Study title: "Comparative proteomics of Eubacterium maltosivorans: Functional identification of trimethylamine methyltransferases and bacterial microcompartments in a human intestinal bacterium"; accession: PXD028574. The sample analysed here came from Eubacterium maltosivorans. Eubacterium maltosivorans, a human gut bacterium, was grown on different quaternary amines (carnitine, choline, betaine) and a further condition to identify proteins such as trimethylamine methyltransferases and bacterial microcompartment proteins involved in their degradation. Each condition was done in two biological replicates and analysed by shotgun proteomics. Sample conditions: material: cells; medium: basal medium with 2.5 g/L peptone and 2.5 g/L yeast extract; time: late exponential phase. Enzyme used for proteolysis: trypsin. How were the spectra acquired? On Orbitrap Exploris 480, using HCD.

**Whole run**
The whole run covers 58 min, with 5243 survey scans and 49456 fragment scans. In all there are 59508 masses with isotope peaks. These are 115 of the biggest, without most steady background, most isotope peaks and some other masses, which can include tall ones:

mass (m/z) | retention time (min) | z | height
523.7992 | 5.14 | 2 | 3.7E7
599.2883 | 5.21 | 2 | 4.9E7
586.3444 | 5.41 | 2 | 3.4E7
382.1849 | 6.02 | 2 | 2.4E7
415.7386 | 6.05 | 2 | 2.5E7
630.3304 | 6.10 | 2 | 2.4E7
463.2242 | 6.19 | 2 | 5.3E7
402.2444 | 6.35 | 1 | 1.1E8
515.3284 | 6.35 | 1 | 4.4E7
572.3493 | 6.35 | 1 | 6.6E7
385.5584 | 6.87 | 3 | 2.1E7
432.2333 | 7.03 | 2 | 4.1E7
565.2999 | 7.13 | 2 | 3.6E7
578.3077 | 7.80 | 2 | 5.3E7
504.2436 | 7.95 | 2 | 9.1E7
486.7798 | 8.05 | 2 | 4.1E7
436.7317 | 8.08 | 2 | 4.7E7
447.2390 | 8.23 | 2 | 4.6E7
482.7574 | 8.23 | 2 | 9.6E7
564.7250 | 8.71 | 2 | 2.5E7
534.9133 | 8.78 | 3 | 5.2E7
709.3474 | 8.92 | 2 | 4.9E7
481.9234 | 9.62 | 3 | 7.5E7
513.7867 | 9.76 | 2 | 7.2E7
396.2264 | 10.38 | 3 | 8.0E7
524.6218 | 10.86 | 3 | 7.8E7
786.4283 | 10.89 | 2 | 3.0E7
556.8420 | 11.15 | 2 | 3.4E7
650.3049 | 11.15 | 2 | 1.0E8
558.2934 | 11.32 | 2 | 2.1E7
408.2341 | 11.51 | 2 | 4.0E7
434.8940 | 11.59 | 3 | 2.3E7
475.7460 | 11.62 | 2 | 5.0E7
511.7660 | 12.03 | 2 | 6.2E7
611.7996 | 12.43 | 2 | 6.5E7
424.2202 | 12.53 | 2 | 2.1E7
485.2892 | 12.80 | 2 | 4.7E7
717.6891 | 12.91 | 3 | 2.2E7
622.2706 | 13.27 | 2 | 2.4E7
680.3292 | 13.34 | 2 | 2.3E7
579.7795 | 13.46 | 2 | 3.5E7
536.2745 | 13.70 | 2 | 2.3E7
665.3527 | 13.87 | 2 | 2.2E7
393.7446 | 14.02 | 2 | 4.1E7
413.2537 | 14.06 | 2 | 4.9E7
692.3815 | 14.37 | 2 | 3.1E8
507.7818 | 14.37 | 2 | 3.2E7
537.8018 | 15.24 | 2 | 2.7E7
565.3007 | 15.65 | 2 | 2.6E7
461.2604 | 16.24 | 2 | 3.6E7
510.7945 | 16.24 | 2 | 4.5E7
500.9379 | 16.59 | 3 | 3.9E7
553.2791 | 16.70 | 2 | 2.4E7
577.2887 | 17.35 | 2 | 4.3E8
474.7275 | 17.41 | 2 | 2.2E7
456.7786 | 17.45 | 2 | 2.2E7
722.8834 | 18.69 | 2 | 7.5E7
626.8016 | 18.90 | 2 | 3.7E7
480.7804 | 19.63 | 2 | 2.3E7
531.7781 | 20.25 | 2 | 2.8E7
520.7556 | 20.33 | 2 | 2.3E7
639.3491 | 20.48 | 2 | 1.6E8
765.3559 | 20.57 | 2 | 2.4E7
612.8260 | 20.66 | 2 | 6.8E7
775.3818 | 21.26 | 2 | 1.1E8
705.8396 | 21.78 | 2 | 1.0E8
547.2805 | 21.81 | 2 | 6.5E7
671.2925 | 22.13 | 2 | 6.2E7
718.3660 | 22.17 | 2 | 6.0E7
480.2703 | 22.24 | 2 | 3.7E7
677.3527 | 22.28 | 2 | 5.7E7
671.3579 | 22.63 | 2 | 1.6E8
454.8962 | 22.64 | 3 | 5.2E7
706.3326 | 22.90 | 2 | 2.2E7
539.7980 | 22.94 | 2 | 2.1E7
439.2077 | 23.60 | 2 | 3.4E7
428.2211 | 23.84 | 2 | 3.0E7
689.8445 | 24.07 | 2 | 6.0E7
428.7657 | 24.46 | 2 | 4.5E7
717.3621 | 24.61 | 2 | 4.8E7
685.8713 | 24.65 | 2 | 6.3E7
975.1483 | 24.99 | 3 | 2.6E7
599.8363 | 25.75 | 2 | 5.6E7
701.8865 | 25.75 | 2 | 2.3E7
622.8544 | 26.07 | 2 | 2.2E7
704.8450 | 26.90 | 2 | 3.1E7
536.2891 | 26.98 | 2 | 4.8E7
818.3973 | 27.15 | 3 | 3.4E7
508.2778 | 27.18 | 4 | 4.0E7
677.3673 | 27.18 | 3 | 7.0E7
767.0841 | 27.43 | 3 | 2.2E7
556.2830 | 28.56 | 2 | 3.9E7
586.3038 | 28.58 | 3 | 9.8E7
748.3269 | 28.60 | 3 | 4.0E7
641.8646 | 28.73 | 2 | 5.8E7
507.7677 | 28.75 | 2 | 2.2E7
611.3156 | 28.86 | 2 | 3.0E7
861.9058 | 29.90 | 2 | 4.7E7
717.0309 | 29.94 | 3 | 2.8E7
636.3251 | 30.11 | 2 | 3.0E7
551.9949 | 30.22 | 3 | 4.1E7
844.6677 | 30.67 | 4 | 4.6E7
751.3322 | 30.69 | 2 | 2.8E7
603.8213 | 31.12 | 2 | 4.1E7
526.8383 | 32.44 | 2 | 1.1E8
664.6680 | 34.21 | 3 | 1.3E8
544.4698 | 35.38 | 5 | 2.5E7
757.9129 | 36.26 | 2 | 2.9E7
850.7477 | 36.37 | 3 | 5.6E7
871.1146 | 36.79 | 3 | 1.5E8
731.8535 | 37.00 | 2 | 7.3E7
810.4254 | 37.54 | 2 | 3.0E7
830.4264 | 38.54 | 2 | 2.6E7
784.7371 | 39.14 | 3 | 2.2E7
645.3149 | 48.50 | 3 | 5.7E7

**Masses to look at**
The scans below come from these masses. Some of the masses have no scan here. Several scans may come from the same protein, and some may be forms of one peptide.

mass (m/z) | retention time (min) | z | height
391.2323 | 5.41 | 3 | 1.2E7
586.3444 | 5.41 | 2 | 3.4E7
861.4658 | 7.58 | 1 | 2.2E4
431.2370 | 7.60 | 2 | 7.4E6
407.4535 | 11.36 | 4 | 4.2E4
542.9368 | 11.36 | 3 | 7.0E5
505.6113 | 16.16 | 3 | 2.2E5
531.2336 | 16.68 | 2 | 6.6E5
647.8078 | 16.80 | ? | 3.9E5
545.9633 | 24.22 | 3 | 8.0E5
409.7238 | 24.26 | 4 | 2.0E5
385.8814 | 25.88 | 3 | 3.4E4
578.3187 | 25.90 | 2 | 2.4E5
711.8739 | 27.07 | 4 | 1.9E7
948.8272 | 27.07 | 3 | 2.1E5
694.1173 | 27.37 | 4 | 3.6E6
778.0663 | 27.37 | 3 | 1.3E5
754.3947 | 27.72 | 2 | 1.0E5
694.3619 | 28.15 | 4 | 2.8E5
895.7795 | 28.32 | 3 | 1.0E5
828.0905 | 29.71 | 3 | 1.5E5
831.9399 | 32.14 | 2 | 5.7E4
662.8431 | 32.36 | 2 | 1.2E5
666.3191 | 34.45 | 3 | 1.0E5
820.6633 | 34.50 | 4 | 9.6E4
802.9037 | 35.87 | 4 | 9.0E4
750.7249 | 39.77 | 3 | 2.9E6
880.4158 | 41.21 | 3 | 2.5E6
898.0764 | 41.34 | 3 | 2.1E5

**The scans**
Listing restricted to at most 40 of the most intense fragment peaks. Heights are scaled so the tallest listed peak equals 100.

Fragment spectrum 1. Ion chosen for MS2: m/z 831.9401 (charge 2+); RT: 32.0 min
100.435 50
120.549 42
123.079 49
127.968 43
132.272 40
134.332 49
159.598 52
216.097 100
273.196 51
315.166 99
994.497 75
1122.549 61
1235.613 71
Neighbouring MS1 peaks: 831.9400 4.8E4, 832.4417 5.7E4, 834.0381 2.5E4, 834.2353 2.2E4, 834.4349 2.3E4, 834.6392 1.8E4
Proposed peptides: {"TNVLIQFNLAEEGSK": 0.90}
From: Pyridoxal phosphate homeostasis protein (CPZ25_006770, A0A4P9C6D7)
Ions assigned: 216.097 b2, 315.166 b3, 994.497 y9, 1235.613 y11, 1122.549 y10

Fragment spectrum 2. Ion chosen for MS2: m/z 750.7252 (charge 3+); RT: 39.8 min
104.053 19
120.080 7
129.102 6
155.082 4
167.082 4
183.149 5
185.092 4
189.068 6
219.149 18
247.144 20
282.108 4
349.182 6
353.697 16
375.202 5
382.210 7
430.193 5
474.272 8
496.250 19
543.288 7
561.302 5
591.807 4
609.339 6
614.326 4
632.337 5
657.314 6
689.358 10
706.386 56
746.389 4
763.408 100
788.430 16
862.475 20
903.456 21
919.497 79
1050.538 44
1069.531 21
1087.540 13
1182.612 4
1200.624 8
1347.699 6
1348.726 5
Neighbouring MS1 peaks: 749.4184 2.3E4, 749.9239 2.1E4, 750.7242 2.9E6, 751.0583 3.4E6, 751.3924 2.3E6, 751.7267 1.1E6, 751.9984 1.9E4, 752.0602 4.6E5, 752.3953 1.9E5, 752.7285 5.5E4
Proposed peptides: {"FVVGASAGVDPSIMGVGPIFSSR": 0.99}
From: Acetyl-CoA acetyltransferase (CPZ25_015195, A0A4V1GMA6)
Ions assigned: 763.408 y7, 919.497 y9, 706.386 y6, 1050.538 y10, 903.456 b10, 1069.531 b12-H2O, 862.475 y8, 247.144 b2, 104.053 imm(M), 496.250 y4, 219.149 a2, 353.697 y6^2+, 788.430 b9, 1087.540 b12, 689.358 b8, 474.272 b5, 1200.624 b13, 543.288 b6-H2O, 120.080 imm(F), 382.210 y7^2+, 349.182 y3, 609.339 y5, 189.068 internal-MG, 1347.699 y13, 561.302 b6, 632.337 b7, 1182.612 b13-H2O, 614.326 b7-H2O, 155.082 internal-GP, 185.092 internal-PS, 167.082 internal-PS-H2O

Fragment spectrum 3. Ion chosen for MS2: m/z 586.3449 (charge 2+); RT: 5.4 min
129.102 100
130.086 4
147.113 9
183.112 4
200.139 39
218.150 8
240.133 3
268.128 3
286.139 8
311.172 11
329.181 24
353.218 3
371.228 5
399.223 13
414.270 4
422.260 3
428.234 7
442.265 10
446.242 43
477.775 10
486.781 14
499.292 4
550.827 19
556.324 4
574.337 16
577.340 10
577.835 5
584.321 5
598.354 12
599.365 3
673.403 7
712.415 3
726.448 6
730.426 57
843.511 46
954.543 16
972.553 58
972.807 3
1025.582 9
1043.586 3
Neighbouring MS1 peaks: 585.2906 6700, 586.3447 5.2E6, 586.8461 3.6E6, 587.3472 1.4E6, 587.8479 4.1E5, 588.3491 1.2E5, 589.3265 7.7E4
Proposed peptides: {"AKELGVKPMAK": 0.99}
From: Acetyl-CoA acetyltransferase (CPZ25_015195, A0A4V1GMA6)
Ions assigned: 129.102 y1-H2O, 972.553 y9, 730.426 y7, 843.511 y8, 446.242 y4, 200.139 b2, 329.181 b3, 550.827 y10^2+, 954.543 b9, 574.337 y5, 486.781 y9^2+, 399.223 internal-ELGV, 598.354 b6, 311.172 b3-H2O, 477.775 b9^2+, 577.340 precursor-H2O^2+, 442.265 b4, 1025.582 b10, 147.113 y1, 218.150 y2, 673.403 y6, 428.234 y4-H2O, 726.448 b7, 371.228 internal-KEL, 577.835 precursor-NH3^2+, 130.086 y1-NH3, 414.270 a4, 499.292 b5, 183.112 b2-NH3, 422.260 y8^2+, 353.218 internal-KEL-H2O

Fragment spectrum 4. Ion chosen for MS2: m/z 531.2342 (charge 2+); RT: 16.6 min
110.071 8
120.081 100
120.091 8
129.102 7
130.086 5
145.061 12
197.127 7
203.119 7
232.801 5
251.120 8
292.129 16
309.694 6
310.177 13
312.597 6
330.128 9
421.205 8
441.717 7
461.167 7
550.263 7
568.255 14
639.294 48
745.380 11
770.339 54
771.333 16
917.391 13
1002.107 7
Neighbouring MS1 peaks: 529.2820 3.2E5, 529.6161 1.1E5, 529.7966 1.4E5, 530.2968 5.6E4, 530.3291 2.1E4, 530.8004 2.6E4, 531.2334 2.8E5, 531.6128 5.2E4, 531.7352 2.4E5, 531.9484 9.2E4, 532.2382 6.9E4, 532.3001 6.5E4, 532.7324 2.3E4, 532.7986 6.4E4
Proposed peptides: {"SGFMAEEYK": 0.99}
From: Pyridoxal phosphate homeostasis protein (CPZ25_006770, A0A4P9C6D7)
Ions assigned: 120.081 imm(F), 770.339 y6, 639.294 y5, 292.129 b3, 568.255 y4, 310.177 y2, 917.391 y7, 145.061 b2, 330.128 internal-AEE, 421.205 y3-H2O, 461.167 internal-MAEE, 129.102 y1-H2O, 130.086 y1-NH3

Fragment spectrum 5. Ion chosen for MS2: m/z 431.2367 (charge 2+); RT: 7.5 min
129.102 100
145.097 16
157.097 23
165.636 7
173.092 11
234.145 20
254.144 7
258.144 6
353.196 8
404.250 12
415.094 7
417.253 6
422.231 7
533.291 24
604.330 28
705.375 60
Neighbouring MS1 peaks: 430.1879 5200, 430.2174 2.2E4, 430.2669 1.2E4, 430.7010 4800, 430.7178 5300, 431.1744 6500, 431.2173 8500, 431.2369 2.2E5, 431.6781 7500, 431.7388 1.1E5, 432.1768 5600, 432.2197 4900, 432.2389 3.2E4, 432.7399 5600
Proposed peptides: {"GVTAEGISK": 0.99}
From: Acetyl-CoA acetyltransferase (CPZ25_015195, A0A4V1GMA6)
Ions assigned: 129.102 a2, 705.375 y7, 604.330 y6, 533.291 y5, 157.097 b2, 234.145 y2, 145.097 internal-TA-CO, 404.250 y4, 173.092 internal-TA, 353.196 y7^2+, 422.231 precursor-H2O^2+, 258.144 b3

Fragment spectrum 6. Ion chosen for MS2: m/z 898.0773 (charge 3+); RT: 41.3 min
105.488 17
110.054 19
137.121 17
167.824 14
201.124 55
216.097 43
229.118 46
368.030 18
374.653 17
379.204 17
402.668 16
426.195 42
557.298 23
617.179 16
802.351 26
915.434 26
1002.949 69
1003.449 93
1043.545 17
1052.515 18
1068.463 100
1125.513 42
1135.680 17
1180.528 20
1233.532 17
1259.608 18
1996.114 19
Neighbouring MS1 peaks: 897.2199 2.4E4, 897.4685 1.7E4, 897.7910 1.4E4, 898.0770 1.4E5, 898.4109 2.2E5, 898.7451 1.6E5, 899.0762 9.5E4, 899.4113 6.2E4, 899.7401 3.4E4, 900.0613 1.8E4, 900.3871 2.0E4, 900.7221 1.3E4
Proposed peptides: {"DLSQIMGEDDLSETDKLYMEFGR": 0.90}
From: V-type ATP synthase beta chain (atpB, A0A4P9C7M2)
Ions assigned: 1068.463 y18^2+, 1003.449 y17^2+ M+1, 1002.949 y17^2+, 201.124 a2, 229.118 b2, 216.097 internal-SQ, 426.195 b4-H2O, 915.434 y7, 802.351 y6, 557.298 b5, 1180.528 y20-NH3^2+, 1259.608 y10, 1043.545 y8, 379.204 y3

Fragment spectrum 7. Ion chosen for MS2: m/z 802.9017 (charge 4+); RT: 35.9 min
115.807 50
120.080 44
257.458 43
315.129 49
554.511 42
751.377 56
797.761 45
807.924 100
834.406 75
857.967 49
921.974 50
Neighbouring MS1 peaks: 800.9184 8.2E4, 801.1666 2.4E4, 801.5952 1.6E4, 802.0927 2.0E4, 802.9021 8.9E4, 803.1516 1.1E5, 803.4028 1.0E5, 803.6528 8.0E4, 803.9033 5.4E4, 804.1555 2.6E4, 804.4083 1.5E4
Proposed peptides: {"KALEKAGLTIDDMDLVEANEAFAAQSCAVGK": 0.60}
From: Acetyl-CoA acetyltransferase (CPZ25_015195, A0A4V1GMA6), if the peptide is right
Ions assigned: 807.924 b15^2+, 834.406 y9, 751.377 b14^2+, 921.974 b17^2+, 315.129 internal-EAN, 120.080 imm(F)

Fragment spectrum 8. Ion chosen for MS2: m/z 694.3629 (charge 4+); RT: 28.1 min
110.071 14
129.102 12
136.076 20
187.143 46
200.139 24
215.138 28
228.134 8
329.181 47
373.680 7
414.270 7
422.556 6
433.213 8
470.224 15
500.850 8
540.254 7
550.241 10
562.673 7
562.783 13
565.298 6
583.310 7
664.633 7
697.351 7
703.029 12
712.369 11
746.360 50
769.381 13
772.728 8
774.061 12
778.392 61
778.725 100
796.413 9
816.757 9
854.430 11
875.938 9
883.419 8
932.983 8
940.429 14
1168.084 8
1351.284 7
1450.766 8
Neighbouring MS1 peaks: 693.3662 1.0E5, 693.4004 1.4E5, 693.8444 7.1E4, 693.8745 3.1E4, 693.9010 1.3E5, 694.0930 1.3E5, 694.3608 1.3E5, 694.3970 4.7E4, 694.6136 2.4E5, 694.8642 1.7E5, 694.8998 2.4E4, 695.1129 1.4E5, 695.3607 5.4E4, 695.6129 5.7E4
Proposed peptides: {"TLNIPEDKLNVN[Deamidated]GGAIALGHPVGASGCR": 0.70}
From: Acetyl-CoA acetyltransferase (CPZ25_015195, A0A4V1GMA6), if the peptide is right
Ions assigned: 778.725 y24^3+ M+1, 778.392 y24^3+, 746.360 y8, 329.181 b3, 187.143 a2, 215.138 b2, 200.139 internal-LN-CO, 470.224 internal-PEDK, 110.071 imm(H), 940.429 y10, 562.783 y12^2+, 769.381 y17^2+, 703.029 y22^3+, 550.241 y6, 875.938 y19^2+, 228.134 internal-LN, 433.213 y9-H2O^2+, 883.419 y9, 583.310 internal-PEDKL, 697.351 internal-PEDKLN, 373.680 y8^2+

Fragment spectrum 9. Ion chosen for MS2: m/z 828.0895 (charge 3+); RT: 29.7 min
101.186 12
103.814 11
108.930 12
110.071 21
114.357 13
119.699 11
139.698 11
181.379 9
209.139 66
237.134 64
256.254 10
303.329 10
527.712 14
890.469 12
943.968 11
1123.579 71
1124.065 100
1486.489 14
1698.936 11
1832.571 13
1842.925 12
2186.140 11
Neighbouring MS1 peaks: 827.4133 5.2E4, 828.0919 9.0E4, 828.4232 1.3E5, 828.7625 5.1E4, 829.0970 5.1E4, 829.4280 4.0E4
Proposed peptides: {"HVPVYVTEDMVGHKLGEFAPTR": 0.60}
From: Small ribosomal subunit protein uS19 (rpsS, A0A4P9CAB9), if the peptide is right
Ions assigned: 1123.579 y20^2+, 209.139 a2, 237.134 b2, 110.071 imm(H), 890.469 y8, 943.968 y17^2+

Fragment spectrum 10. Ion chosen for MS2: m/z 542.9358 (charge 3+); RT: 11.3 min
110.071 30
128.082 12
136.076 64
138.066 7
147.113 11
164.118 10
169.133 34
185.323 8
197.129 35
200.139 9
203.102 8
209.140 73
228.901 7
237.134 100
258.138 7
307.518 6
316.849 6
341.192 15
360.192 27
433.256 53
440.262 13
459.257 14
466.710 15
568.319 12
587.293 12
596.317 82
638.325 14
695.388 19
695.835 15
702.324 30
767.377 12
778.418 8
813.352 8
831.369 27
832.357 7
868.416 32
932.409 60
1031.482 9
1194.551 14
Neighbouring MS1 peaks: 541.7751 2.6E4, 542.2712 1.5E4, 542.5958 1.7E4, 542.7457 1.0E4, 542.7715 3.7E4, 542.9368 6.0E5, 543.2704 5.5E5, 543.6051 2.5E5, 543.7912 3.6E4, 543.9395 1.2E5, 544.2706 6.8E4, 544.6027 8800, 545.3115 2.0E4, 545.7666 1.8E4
Proposed peptides: {"HVPVYVTEDM[Oxidation]VGHK": 0.99}
From: Small ribosomal subunit protein uS19 (rpsS, A0A4P9CAB9)
Ions assigned: 237.134 b2, 596.317 b5, 209.140 a2, 136.076 imm(Y), 932.409 y8, 433.256 b4, 197.129 internal-VP, 169.133 internal-VP-CO, 868.416 y8-CH4SO, 110.071 imm(H), 702.324 y6, 831.369 y7, 360.192 internal-PVY, 695.388 b6, 695.835 y12^2+, 466.710 y8^2+, 341.192 y3, 1194.551 y10, 459.257 internal-VPVY, 638.325 y6-CH4SO, 440.262 y4, 587.293 y5, 147.113 y1, 1031.482 y9, 813.352 y7-H2O, 778.418 b7-H2O

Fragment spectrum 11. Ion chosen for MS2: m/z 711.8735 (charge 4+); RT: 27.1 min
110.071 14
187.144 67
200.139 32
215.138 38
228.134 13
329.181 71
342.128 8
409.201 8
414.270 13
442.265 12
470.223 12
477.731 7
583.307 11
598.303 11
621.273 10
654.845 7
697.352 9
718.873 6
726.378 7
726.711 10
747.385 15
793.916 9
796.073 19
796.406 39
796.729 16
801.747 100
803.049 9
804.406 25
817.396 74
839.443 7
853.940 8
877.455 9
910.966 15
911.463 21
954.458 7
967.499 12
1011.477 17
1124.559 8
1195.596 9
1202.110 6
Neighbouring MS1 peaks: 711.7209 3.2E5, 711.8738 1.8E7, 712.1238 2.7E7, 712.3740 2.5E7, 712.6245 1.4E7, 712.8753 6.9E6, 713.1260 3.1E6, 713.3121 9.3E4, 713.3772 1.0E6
Proposed peptides: {"TLNIPEDKLNVNGGAIALGHPVGASGC[Propionamide]R": 0.65}
From: Acetyl-CoA acetyltransferase (CPZ25_015195, A0A4V1GMA6), if the peptide is right
Ions assigned: 801.747 y24^3+, 817.396 y8, 329.181 b3, 187.144 a2, 215.138 b2, 200.139 internal-LN-CO, 804.406 y17^2+, 911.463 y19^2+ M+1, 1011.477 y10, 910.966 y19^2+, 747.385 y16^2+, 110.071 imm(H), 414.270 a4, 228.134 internal-LN, 967.499 y20^2+, 470.223 internal-PEDK, 442.265 b4, 583.307 internal-PEDKL, 598.303 y12^2+, 726.711 y22^3+ M+1, 621.273 y6, 877.455 y26^3+, 697.352 internal-PEDKLN, 1195.596 y12, 1124.559 y11, 853.940 y18^2+, 409.201 y8^2+, 342.128 internal-PED, 654.845 y13^2+, 954.458 y9, 477.731 y9^2+, 839.443 y25^3+, 726.378 y22^3+, 718.873 y15^2+, 1202.110 y24^2+

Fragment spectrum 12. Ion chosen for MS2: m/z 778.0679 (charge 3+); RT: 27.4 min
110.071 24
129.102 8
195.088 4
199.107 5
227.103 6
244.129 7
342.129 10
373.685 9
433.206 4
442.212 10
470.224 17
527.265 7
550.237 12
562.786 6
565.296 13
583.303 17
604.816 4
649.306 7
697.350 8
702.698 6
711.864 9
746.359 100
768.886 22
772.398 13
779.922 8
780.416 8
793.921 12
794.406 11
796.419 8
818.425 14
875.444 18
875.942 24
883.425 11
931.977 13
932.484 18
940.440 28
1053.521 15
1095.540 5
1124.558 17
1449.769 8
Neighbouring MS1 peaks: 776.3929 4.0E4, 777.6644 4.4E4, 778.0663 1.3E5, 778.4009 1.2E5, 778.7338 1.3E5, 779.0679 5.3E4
Proposed peptides: {"PEDKLNVNGGAIALGHPVGASGCR": 0.99}
From: Acetyl-CoA acetyltransferase (CPZ25_015195, A0A4V1GMA6)
Ions assigned: 746.359 y8, 940.440 y10, 110.071 imm(H), 875.942 y19^2+ M+1, 768.886 y17^2+, 932.484 y20^2+ M+1, 875.444 y19^2+, 470.224 b4, 1124.558 y12, 583.303 b5, 1053.521 y11, 818.425 y18^2+, 931.977 y20^2+, 772.398 precursor-NH3^3+, 565.296 b5-H2O, 793.921 b16^2+, 550.237 y6, 883.425 y9, 342.129 b3, 442.212 y9^2+, 711.864 y16^2+, 373.685 y8^2+, 697.350 b6, 1449.769 b15, 796.419 b7, 527.265 y11^2+, 649.306 y7, 244.129 internal-DK, 227.103 b2, 562.786 y12^2+, 702.698 y22^3+, 199.107 a2, 1095.540 b11, 433.206 y9-H2O^2+, 195.088 internal-GH, 604.816 b12^2+

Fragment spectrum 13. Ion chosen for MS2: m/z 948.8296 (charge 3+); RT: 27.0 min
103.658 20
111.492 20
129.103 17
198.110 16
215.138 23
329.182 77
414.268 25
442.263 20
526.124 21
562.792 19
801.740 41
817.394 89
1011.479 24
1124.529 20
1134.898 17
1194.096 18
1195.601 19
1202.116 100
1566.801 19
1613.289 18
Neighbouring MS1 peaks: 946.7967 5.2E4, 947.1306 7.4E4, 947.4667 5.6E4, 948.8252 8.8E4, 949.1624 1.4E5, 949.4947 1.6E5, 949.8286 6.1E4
Proposed peptides: {"TLNIPEDKLNVNGGAIALGHPVGASGC[Propionamide]R": 0.35}
From: Acetyl-CoA acetyltransferase (CPZ25_015195, A0A4V1GMA6), if the peptide is right
Ions assigned: 1202.116 y24^2+, 817.394 y8, 329.182 b3, 414.268 a4, 1011.479 y10, 215.138 b2, 442.263 b4, 562.792 y11^2+, 1195.601 y12

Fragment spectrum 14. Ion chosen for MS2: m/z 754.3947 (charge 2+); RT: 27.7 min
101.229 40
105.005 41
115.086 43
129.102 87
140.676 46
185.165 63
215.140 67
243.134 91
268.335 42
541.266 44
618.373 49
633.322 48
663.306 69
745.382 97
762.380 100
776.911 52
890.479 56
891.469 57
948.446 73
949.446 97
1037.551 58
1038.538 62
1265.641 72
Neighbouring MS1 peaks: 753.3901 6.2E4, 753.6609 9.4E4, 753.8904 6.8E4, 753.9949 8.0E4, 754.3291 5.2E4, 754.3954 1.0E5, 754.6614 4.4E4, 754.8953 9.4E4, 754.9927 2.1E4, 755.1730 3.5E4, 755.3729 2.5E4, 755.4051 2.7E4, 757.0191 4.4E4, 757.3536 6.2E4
Proposed peptides: {"EIVEFKVDEFPR": 0.90}
From: Acetyl-CoA acetyltransferase (CPZ25_015195, A0A4V1GMA6)
Ions assigned: 762.380 y6, 745.382 precursor-H2O^2+, 243.134 b2, 1265.641 y10, 663.306 y5, 215.140 a2, 1037.551 y8, 890.479 y7, 633.322 y10^2+

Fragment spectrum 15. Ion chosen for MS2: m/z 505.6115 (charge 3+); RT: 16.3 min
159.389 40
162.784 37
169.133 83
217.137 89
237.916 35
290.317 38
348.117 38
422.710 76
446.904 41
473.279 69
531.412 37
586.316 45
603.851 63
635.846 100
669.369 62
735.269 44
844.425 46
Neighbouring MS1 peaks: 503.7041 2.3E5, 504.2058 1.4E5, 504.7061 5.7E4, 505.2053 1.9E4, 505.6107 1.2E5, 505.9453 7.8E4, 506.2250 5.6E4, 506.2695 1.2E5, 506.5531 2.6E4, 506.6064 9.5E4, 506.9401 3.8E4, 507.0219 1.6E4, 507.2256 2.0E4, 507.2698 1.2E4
Proposed peptides: {"IMVTLLHEM[Oxidation]QKR": 0.90}
From: Acetyl-CoA acetyltransferase (CPZ25_015195, A0A4V1GMA6)
Ions assigned: 635.846 y10^2+, 217.137 a2, 422.710 y6^2+, 603.851 y10-CH4SO^2+, 844.425 y6, 586.316 y9^2+

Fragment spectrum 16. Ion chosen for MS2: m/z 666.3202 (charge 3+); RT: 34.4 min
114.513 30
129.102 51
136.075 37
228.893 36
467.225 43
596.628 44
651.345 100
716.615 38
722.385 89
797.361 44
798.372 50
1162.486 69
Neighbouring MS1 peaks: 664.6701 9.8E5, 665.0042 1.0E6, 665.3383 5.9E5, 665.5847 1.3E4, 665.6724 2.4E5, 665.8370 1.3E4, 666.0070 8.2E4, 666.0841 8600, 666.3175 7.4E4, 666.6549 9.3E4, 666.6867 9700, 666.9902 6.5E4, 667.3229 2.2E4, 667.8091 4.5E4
Proposed peptides: {"KGYPGYMYSDLAALYER": 0.90}
From: V-type ATP synthase beta chain (atpB, A0A4P9C7M2)
Ions assigned: 651.345 y5, 722.385 y6, 1162.486 b10, 797.361 b7, 467.225 y3, 136.075 imm(Y)

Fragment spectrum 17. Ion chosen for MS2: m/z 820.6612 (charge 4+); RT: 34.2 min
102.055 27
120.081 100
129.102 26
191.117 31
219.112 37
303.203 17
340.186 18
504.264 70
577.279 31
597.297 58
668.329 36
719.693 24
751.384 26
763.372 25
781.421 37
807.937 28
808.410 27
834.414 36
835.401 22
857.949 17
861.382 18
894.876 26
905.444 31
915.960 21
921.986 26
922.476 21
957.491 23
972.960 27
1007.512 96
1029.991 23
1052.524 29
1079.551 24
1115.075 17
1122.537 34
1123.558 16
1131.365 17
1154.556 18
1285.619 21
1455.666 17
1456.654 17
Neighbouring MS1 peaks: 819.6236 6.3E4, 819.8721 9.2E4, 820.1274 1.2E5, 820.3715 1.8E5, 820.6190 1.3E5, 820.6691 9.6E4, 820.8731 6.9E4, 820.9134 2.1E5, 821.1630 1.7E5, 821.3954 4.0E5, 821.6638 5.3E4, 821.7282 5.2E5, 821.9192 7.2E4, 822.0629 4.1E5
Proposed peptides: {"KALEKAGLTIDDMDLVEANEAFAAQSC[Propionamide]AVGK": 0.35}
From: Acetyl-CoA acetyltransferase (CPZ25_015195, A0A4V1GMA6), if the peptide is right
Ions assigned: 120.081 imm(F), 834.414 y8, 905.444 y9, 1052.524 y10, 807.937 b15^2+, 102.055 imm(E), 129.102 y1-H2O, 921.986 b17^2+, 751.384 b14^2+, 763.372 y7, 719.693 b20^3+, 957.491 b18^2+, 303.203 y3, 1123.558 y11

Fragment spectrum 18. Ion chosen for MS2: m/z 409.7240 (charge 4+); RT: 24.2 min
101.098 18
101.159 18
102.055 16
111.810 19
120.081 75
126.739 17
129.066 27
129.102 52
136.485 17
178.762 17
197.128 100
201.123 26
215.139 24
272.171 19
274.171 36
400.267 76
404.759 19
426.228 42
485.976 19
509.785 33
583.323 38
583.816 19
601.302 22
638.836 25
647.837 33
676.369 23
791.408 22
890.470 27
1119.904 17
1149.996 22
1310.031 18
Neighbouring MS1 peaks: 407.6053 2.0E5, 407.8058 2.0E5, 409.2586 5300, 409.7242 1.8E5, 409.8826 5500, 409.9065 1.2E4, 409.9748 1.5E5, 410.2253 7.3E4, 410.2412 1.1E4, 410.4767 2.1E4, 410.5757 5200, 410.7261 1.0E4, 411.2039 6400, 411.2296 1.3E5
Proposed peptides: {"EIVEFKVDEFPRK": 0.99}
From: Acetyl-CoA acetyltransferase (CPZ25_015195, A0A4V1GMA6)
Ions assigned: 400.267 y3, 120.081 imm(F), 129.102 y1-H2O, 583.323 y9^2+, 274.171 y4^2+, 647.837 y10^2+, 509.785 y8^2+, 890.470 y7, 638.836 y10-H2O^2+, 215.139 a2, 676.369 y5, 791.408 y6, 102.055 a1

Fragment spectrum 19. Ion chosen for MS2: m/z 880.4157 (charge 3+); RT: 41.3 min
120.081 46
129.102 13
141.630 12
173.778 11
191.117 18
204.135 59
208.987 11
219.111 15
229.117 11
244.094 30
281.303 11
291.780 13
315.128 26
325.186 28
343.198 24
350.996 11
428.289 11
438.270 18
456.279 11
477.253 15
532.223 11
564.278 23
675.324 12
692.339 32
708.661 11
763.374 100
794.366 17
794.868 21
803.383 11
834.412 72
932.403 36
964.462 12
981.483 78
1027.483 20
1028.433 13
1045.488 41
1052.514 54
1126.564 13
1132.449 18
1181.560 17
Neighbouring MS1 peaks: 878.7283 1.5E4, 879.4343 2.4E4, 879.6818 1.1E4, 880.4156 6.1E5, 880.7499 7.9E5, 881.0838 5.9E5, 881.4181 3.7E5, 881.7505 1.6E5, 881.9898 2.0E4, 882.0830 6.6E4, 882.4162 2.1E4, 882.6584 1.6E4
Proposed peptides: {"AGLTIDDMDLVEANEAFAAQSCAVGK": 0.99}
From: Acetyl-CoA acetyltransferase (CPZ25_015195, A0A4V1GMA6)
Ions assigned: 763.374 y8, 981.483 y10, 834.412 y9, 204.135 y2, 1052.514 y11, 120.081 imm(F), 1045.488 b10, 932.403 b9, 692.339 y7, 244.094 internal-NE, 325.186 b4-H2O, 315.128 internal-EAN, 343.198 b4, 564.278 y6, 1027.483 b10-H2O, 438.270 b5-H2O, 191.117 internal-AF-CO, 1181.560 y12, 219.111 internal-AF, 477.253 y5, 129.102 y1-H2O, 964.462 y10-NH3, 456.279 b5, 229.117 internal-ID, 428.289 a5

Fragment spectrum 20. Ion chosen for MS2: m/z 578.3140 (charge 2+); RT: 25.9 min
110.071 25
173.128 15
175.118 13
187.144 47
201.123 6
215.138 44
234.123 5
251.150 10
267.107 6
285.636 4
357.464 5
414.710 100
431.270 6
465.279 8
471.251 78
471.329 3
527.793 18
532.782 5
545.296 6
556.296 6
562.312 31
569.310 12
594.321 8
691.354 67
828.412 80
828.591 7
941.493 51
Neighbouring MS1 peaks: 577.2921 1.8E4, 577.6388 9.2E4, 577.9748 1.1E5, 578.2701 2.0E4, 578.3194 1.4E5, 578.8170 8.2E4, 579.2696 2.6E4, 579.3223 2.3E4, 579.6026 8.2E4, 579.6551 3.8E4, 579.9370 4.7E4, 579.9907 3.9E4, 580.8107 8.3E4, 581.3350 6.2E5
Proposed peptides: {"TLLHEMQKR": 0.90}
From: Acetyl-CoA acetyltransferase (CPZ25_015195, A0A4V1GMA6)
Ions assigned: 414.710 y6^2+, 828.412 y6, 471.251 y7^2+, 691.354 y5, 941.493 y7, 187.144 a2, 215.138 b2, 562.312 y4, 110.071 imm(H), 527.793 y8^2+, 175.118 y1, 569.310 precursor-H2O^2+, 251.150 internal-LH, 465.279 b4, 594.321 b5, 431.270 y3, 267.107 internal-HE

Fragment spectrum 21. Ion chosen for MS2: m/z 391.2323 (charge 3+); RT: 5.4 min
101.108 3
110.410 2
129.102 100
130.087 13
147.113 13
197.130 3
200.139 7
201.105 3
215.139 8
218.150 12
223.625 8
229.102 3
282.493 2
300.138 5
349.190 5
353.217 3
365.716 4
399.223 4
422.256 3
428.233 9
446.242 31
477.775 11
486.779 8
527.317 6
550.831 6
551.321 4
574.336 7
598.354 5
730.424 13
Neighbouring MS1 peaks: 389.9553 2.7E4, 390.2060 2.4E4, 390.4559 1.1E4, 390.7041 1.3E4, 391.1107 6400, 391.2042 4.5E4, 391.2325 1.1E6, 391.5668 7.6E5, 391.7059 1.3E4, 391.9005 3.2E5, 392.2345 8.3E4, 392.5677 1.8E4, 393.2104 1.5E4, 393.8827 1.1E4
Same neutral mass as scan 3, at another charge and at about the same time. Recurring here: scan 3's y1, y2, y4, y5, y7, y8^2+, y9^2+ and y10^2+.
Proposed peptides: {"AKELGVKPMAK": 0.99}
From: Acetyl-CoA acetyltransferase (CPZ25_015195, A0A4V1GMA6)
Ions assigned: 129.102 y1-H2O, 446.242 y4, 730.424 y7, 147.113 y1, 130.087 y1-NH3, 218.150 y2, 477.775 b9^2+, 428.233 y4-H2O, 223.625 y4^2+, 486.779 y9^2+, 574.336 y5, 200.139 b2, 550.831 y10^2+, 598.354 b6, 349.190 y3, 300.138 internal-PMA, 399.223 internal-ELGV, 365.716 y7^2+, 101.108 imm(K), 229.102 internal-PM, 422.256 y8^2+, 201.105 internal-PM-CO

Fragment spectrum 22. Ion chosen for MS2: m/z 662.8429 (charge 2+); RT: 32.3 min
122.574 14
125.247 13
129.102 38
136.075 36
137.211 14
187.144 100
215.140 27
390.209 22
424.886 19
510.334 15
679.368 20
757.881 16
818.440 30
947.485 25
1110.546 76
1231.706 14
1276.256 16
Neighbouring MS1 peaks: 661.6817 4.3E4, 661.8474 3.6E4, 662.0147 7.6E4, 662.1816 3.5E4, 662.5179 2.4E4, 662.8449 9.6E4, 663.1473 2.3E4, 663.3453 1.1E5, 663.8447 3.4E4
Proposed peptides: {"TIYESLDLGWK": 0.90}
From: V-type ATP synthase beta chain (atpB, A0A4P9C7M2)
Ions assigned: 187.144 a2, 1110.546 y9, 129.102 y1-H2O, 136.075 imm(Y), 818.440 y7, 215.140 b2, 947.485 y8, 390.209 y3

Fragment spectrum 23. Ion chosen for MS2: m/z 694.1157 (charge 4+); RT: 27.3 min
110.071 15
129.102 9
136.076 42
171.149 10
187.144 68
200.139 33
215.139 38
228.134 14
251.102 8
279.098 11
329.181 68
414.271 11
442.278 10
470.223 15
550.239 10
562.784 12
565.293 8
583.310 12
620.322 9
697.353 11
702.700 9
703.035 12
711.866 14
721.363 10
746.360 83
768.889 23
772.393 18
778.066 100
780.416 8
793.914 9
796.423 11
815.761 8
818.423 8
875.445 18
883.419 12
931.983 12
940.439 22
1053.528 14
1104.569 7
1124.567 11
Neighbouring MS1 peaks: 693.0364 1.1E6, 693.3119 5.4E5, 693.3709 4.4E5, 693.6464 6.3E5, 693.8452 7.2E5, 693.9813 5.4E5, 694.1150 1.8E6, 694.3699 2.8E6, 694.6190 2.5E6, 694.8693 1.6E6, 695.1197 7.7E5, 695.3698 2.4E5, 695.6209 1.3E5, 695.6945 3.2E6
Compared with scan 12, the neutral mass is about 441.25 Da heavier. The two peak together, so the shorter may have broken off the longer in the ion source. Recurring here: that scan's y12, y12^2+, y16^2+, y17^2+, y18^2+, y19^2+, y20^2+ and y22^3+.
Proposed peptides: {"TLNIPEDKLNVNGGAIALGHPVGASGCR": 0.99}
From: Acetyl-CoA acetyltransferase (CPZ25_015195, A0A4V1GMA6)
Ions assigned: 778.066 y24^3+, 746.360 y8, 187.144 a2, 329.181 b3, 215.139 b2, 200.139 internal-LN-CO, 768.889 y17^2+, 940.439 y10, 875.445 y19^2+, 470.223 internal-PEDK, 110.071 imm(H), 1053.528 y11, 228.134 internal-LN, 711.866 y16^2+, 931.983 y20^2+, 703.035 y22^3+ M+1, 583.310 internal-PEDKL, 562.784 y12^2+, 883.419 y9, 697.353 internal-PEDKLN, 1124.567 y12, 550.239 y6, 702.700 y22^3+, 815.761 y25^3+, 818.423 y18^2+

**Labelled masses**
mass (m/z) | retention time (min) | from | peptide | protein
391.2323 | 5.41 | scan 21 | AKELGVKPMAK | Acetyl-CoA acetyltransferase (A0A4V1GMA6)
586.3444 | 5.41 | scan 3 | AKELGVKPMAK | Acetyl-CoA acetyltransferase (A0A4V1GMA6)
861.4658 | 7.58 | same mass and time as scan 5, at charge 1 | GVTAEGISK | Acetyl-CoA acetyltransferase (A0A4V1GMA6)
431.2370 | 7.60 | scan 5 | GVTAEGISK | Acetyl-CoA acetyltransferase (A0A4V1GMA6)
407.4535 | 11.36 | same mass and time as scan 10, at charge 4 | HVPVYVTEDM[Oxidation]VGHK | rpsS
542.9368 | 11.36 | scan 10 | HVPVYVTEDM[Oxidation]VGHK | rpsS
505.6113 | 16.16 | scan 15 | IMVTLLHEM[Oxidation]QKR | Acetyl-CoA acetyltransferase (A0A4V1GMA6)
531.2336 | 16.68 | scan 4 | SGFMAEEYK | Pyridoxal phosphate homeostasis protein (A0A4P9C6D7)
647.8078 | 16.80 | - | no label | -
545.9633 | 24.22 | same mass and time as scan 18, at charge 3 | EIVEFKVDEFPRK | Acetyl-CoA acetyltransferase (A0A4V1GMA6)
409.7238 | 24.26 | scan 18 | EIVEFKVDEFPRK | Acetyl-CoA acetyltransferase (A0A4V1GMA6)
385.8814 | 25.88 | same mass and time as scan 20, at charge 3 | TLLHEMQKR | Acetyl-CoA acetyltransferase (A0A4V1GMA6)
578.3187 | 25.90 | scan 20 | TLLHEMQKR | Acetyl-CoA acetyltransferase (A0A4V1GMA6)
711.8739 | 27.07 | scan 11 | TLNIPEDKLNVNGGAIALGHPVGASGC[Propionamide]R (uncertain) | Acetyl-CoA acetyltransferase (A0A4V1GMA6), if the peptide is right
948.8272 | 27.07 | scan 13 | TLNIPEDKLNVNGGAIALGHPVGASGC[Propionamide]R (only a guess) | Acetyl-CoA acetyltransferase (A0A4V1GMA6), if the peptide is right
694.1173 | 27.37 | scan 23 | TLNIPEDKLNVNGGAIALGHPVGASGCR | Acetyl-CoA acetyltransferase (A0A4V1GMA6)
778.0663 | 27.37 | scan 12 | PEDKLNVNGGAIALGHPVGASGCR | Acetyl-CoA acetyltransferase (A0A4V1GMA6)
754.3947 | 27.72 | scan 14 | EIVEFKVDEFPR | Acetyl-CoA acetyltransferase (A0A4V1GMA6)
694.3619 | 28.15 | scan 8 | TLNIPEDKLNVN[Deamidated]GGAIALGHPVGASGCR (uncertain) | Acetyl-CoA acetyltransferase (A0A4V1GMA6), if the peptide is right
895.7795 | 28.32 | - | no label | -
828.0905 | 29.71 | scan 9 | HVPVYVTEDMVGHKLGEFAPTR (uncertain) | rpsS, if the peptide is right
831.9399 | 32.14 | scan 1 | TNVLIQFNLAEEGSK | Pyridoxal phosphate homeostasis protein (A0A4P9C6D7)
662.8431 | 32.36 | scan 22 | TIYESLDLGWK | atpB
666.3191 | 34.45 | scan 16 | KGYPGYMYSDLAALYER | atpB
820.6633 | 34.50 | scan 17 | KALEKAGLTIDDMDLVEANEAFAAQSC[Propionamide]AVGK (only a guess) | Acetyl-CoA acetyltransferase (A0A4V1GMA6), if the peptide is right
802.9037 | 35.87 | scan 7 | KALEKAGLTIDDMDLVEANEAFAAQSCAVGK (uncertain) | Acetyl-CoA acetyltransferase (A0A4V1GMA6), if the peptide is right
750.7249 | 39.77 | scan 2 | FVVGASAGVDPSIMGVGPIFSSR | Acetyl-CoA acetyltransferase (A0A4V1GMA6)
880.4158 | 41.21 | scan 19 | AGLTIDDMDLVEANEAFAAQSCAVGK | Acetyl-CoA acetyltransferase (A0A4V1GMA6)
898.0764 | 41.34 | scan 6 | DLSQIMGEDDLSETDKLYMEFGR | atpB

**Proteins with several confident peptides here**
- Scans 1 and 4: 2 peptides of Pyridoxal phosphate homeostasis protein (CPZ25_006770, A0A4P9C6D7). These scans cover residues 111-134 of its 220 residues.
- Scans 2, 3, 5, 12, 14, 15, 18, 19, 20, 21 and 23: 10 peptides of Acetyl-CoA acetyltransferase (CPZ25_015195, A0A4V1GMA6). These scans cover residues 210-231, 265-298 and 304-369 of its 393 residues. Scans 7, 8, 11, 13 and 17 may belong here too.
- Scans 6, 16 and 22: 3 peptides of V-type ATP synthase beta chain (atpB, A0A4P9C7M2). These scans cover residues 273-289, 386-408 and 424-434 of its 461 residues.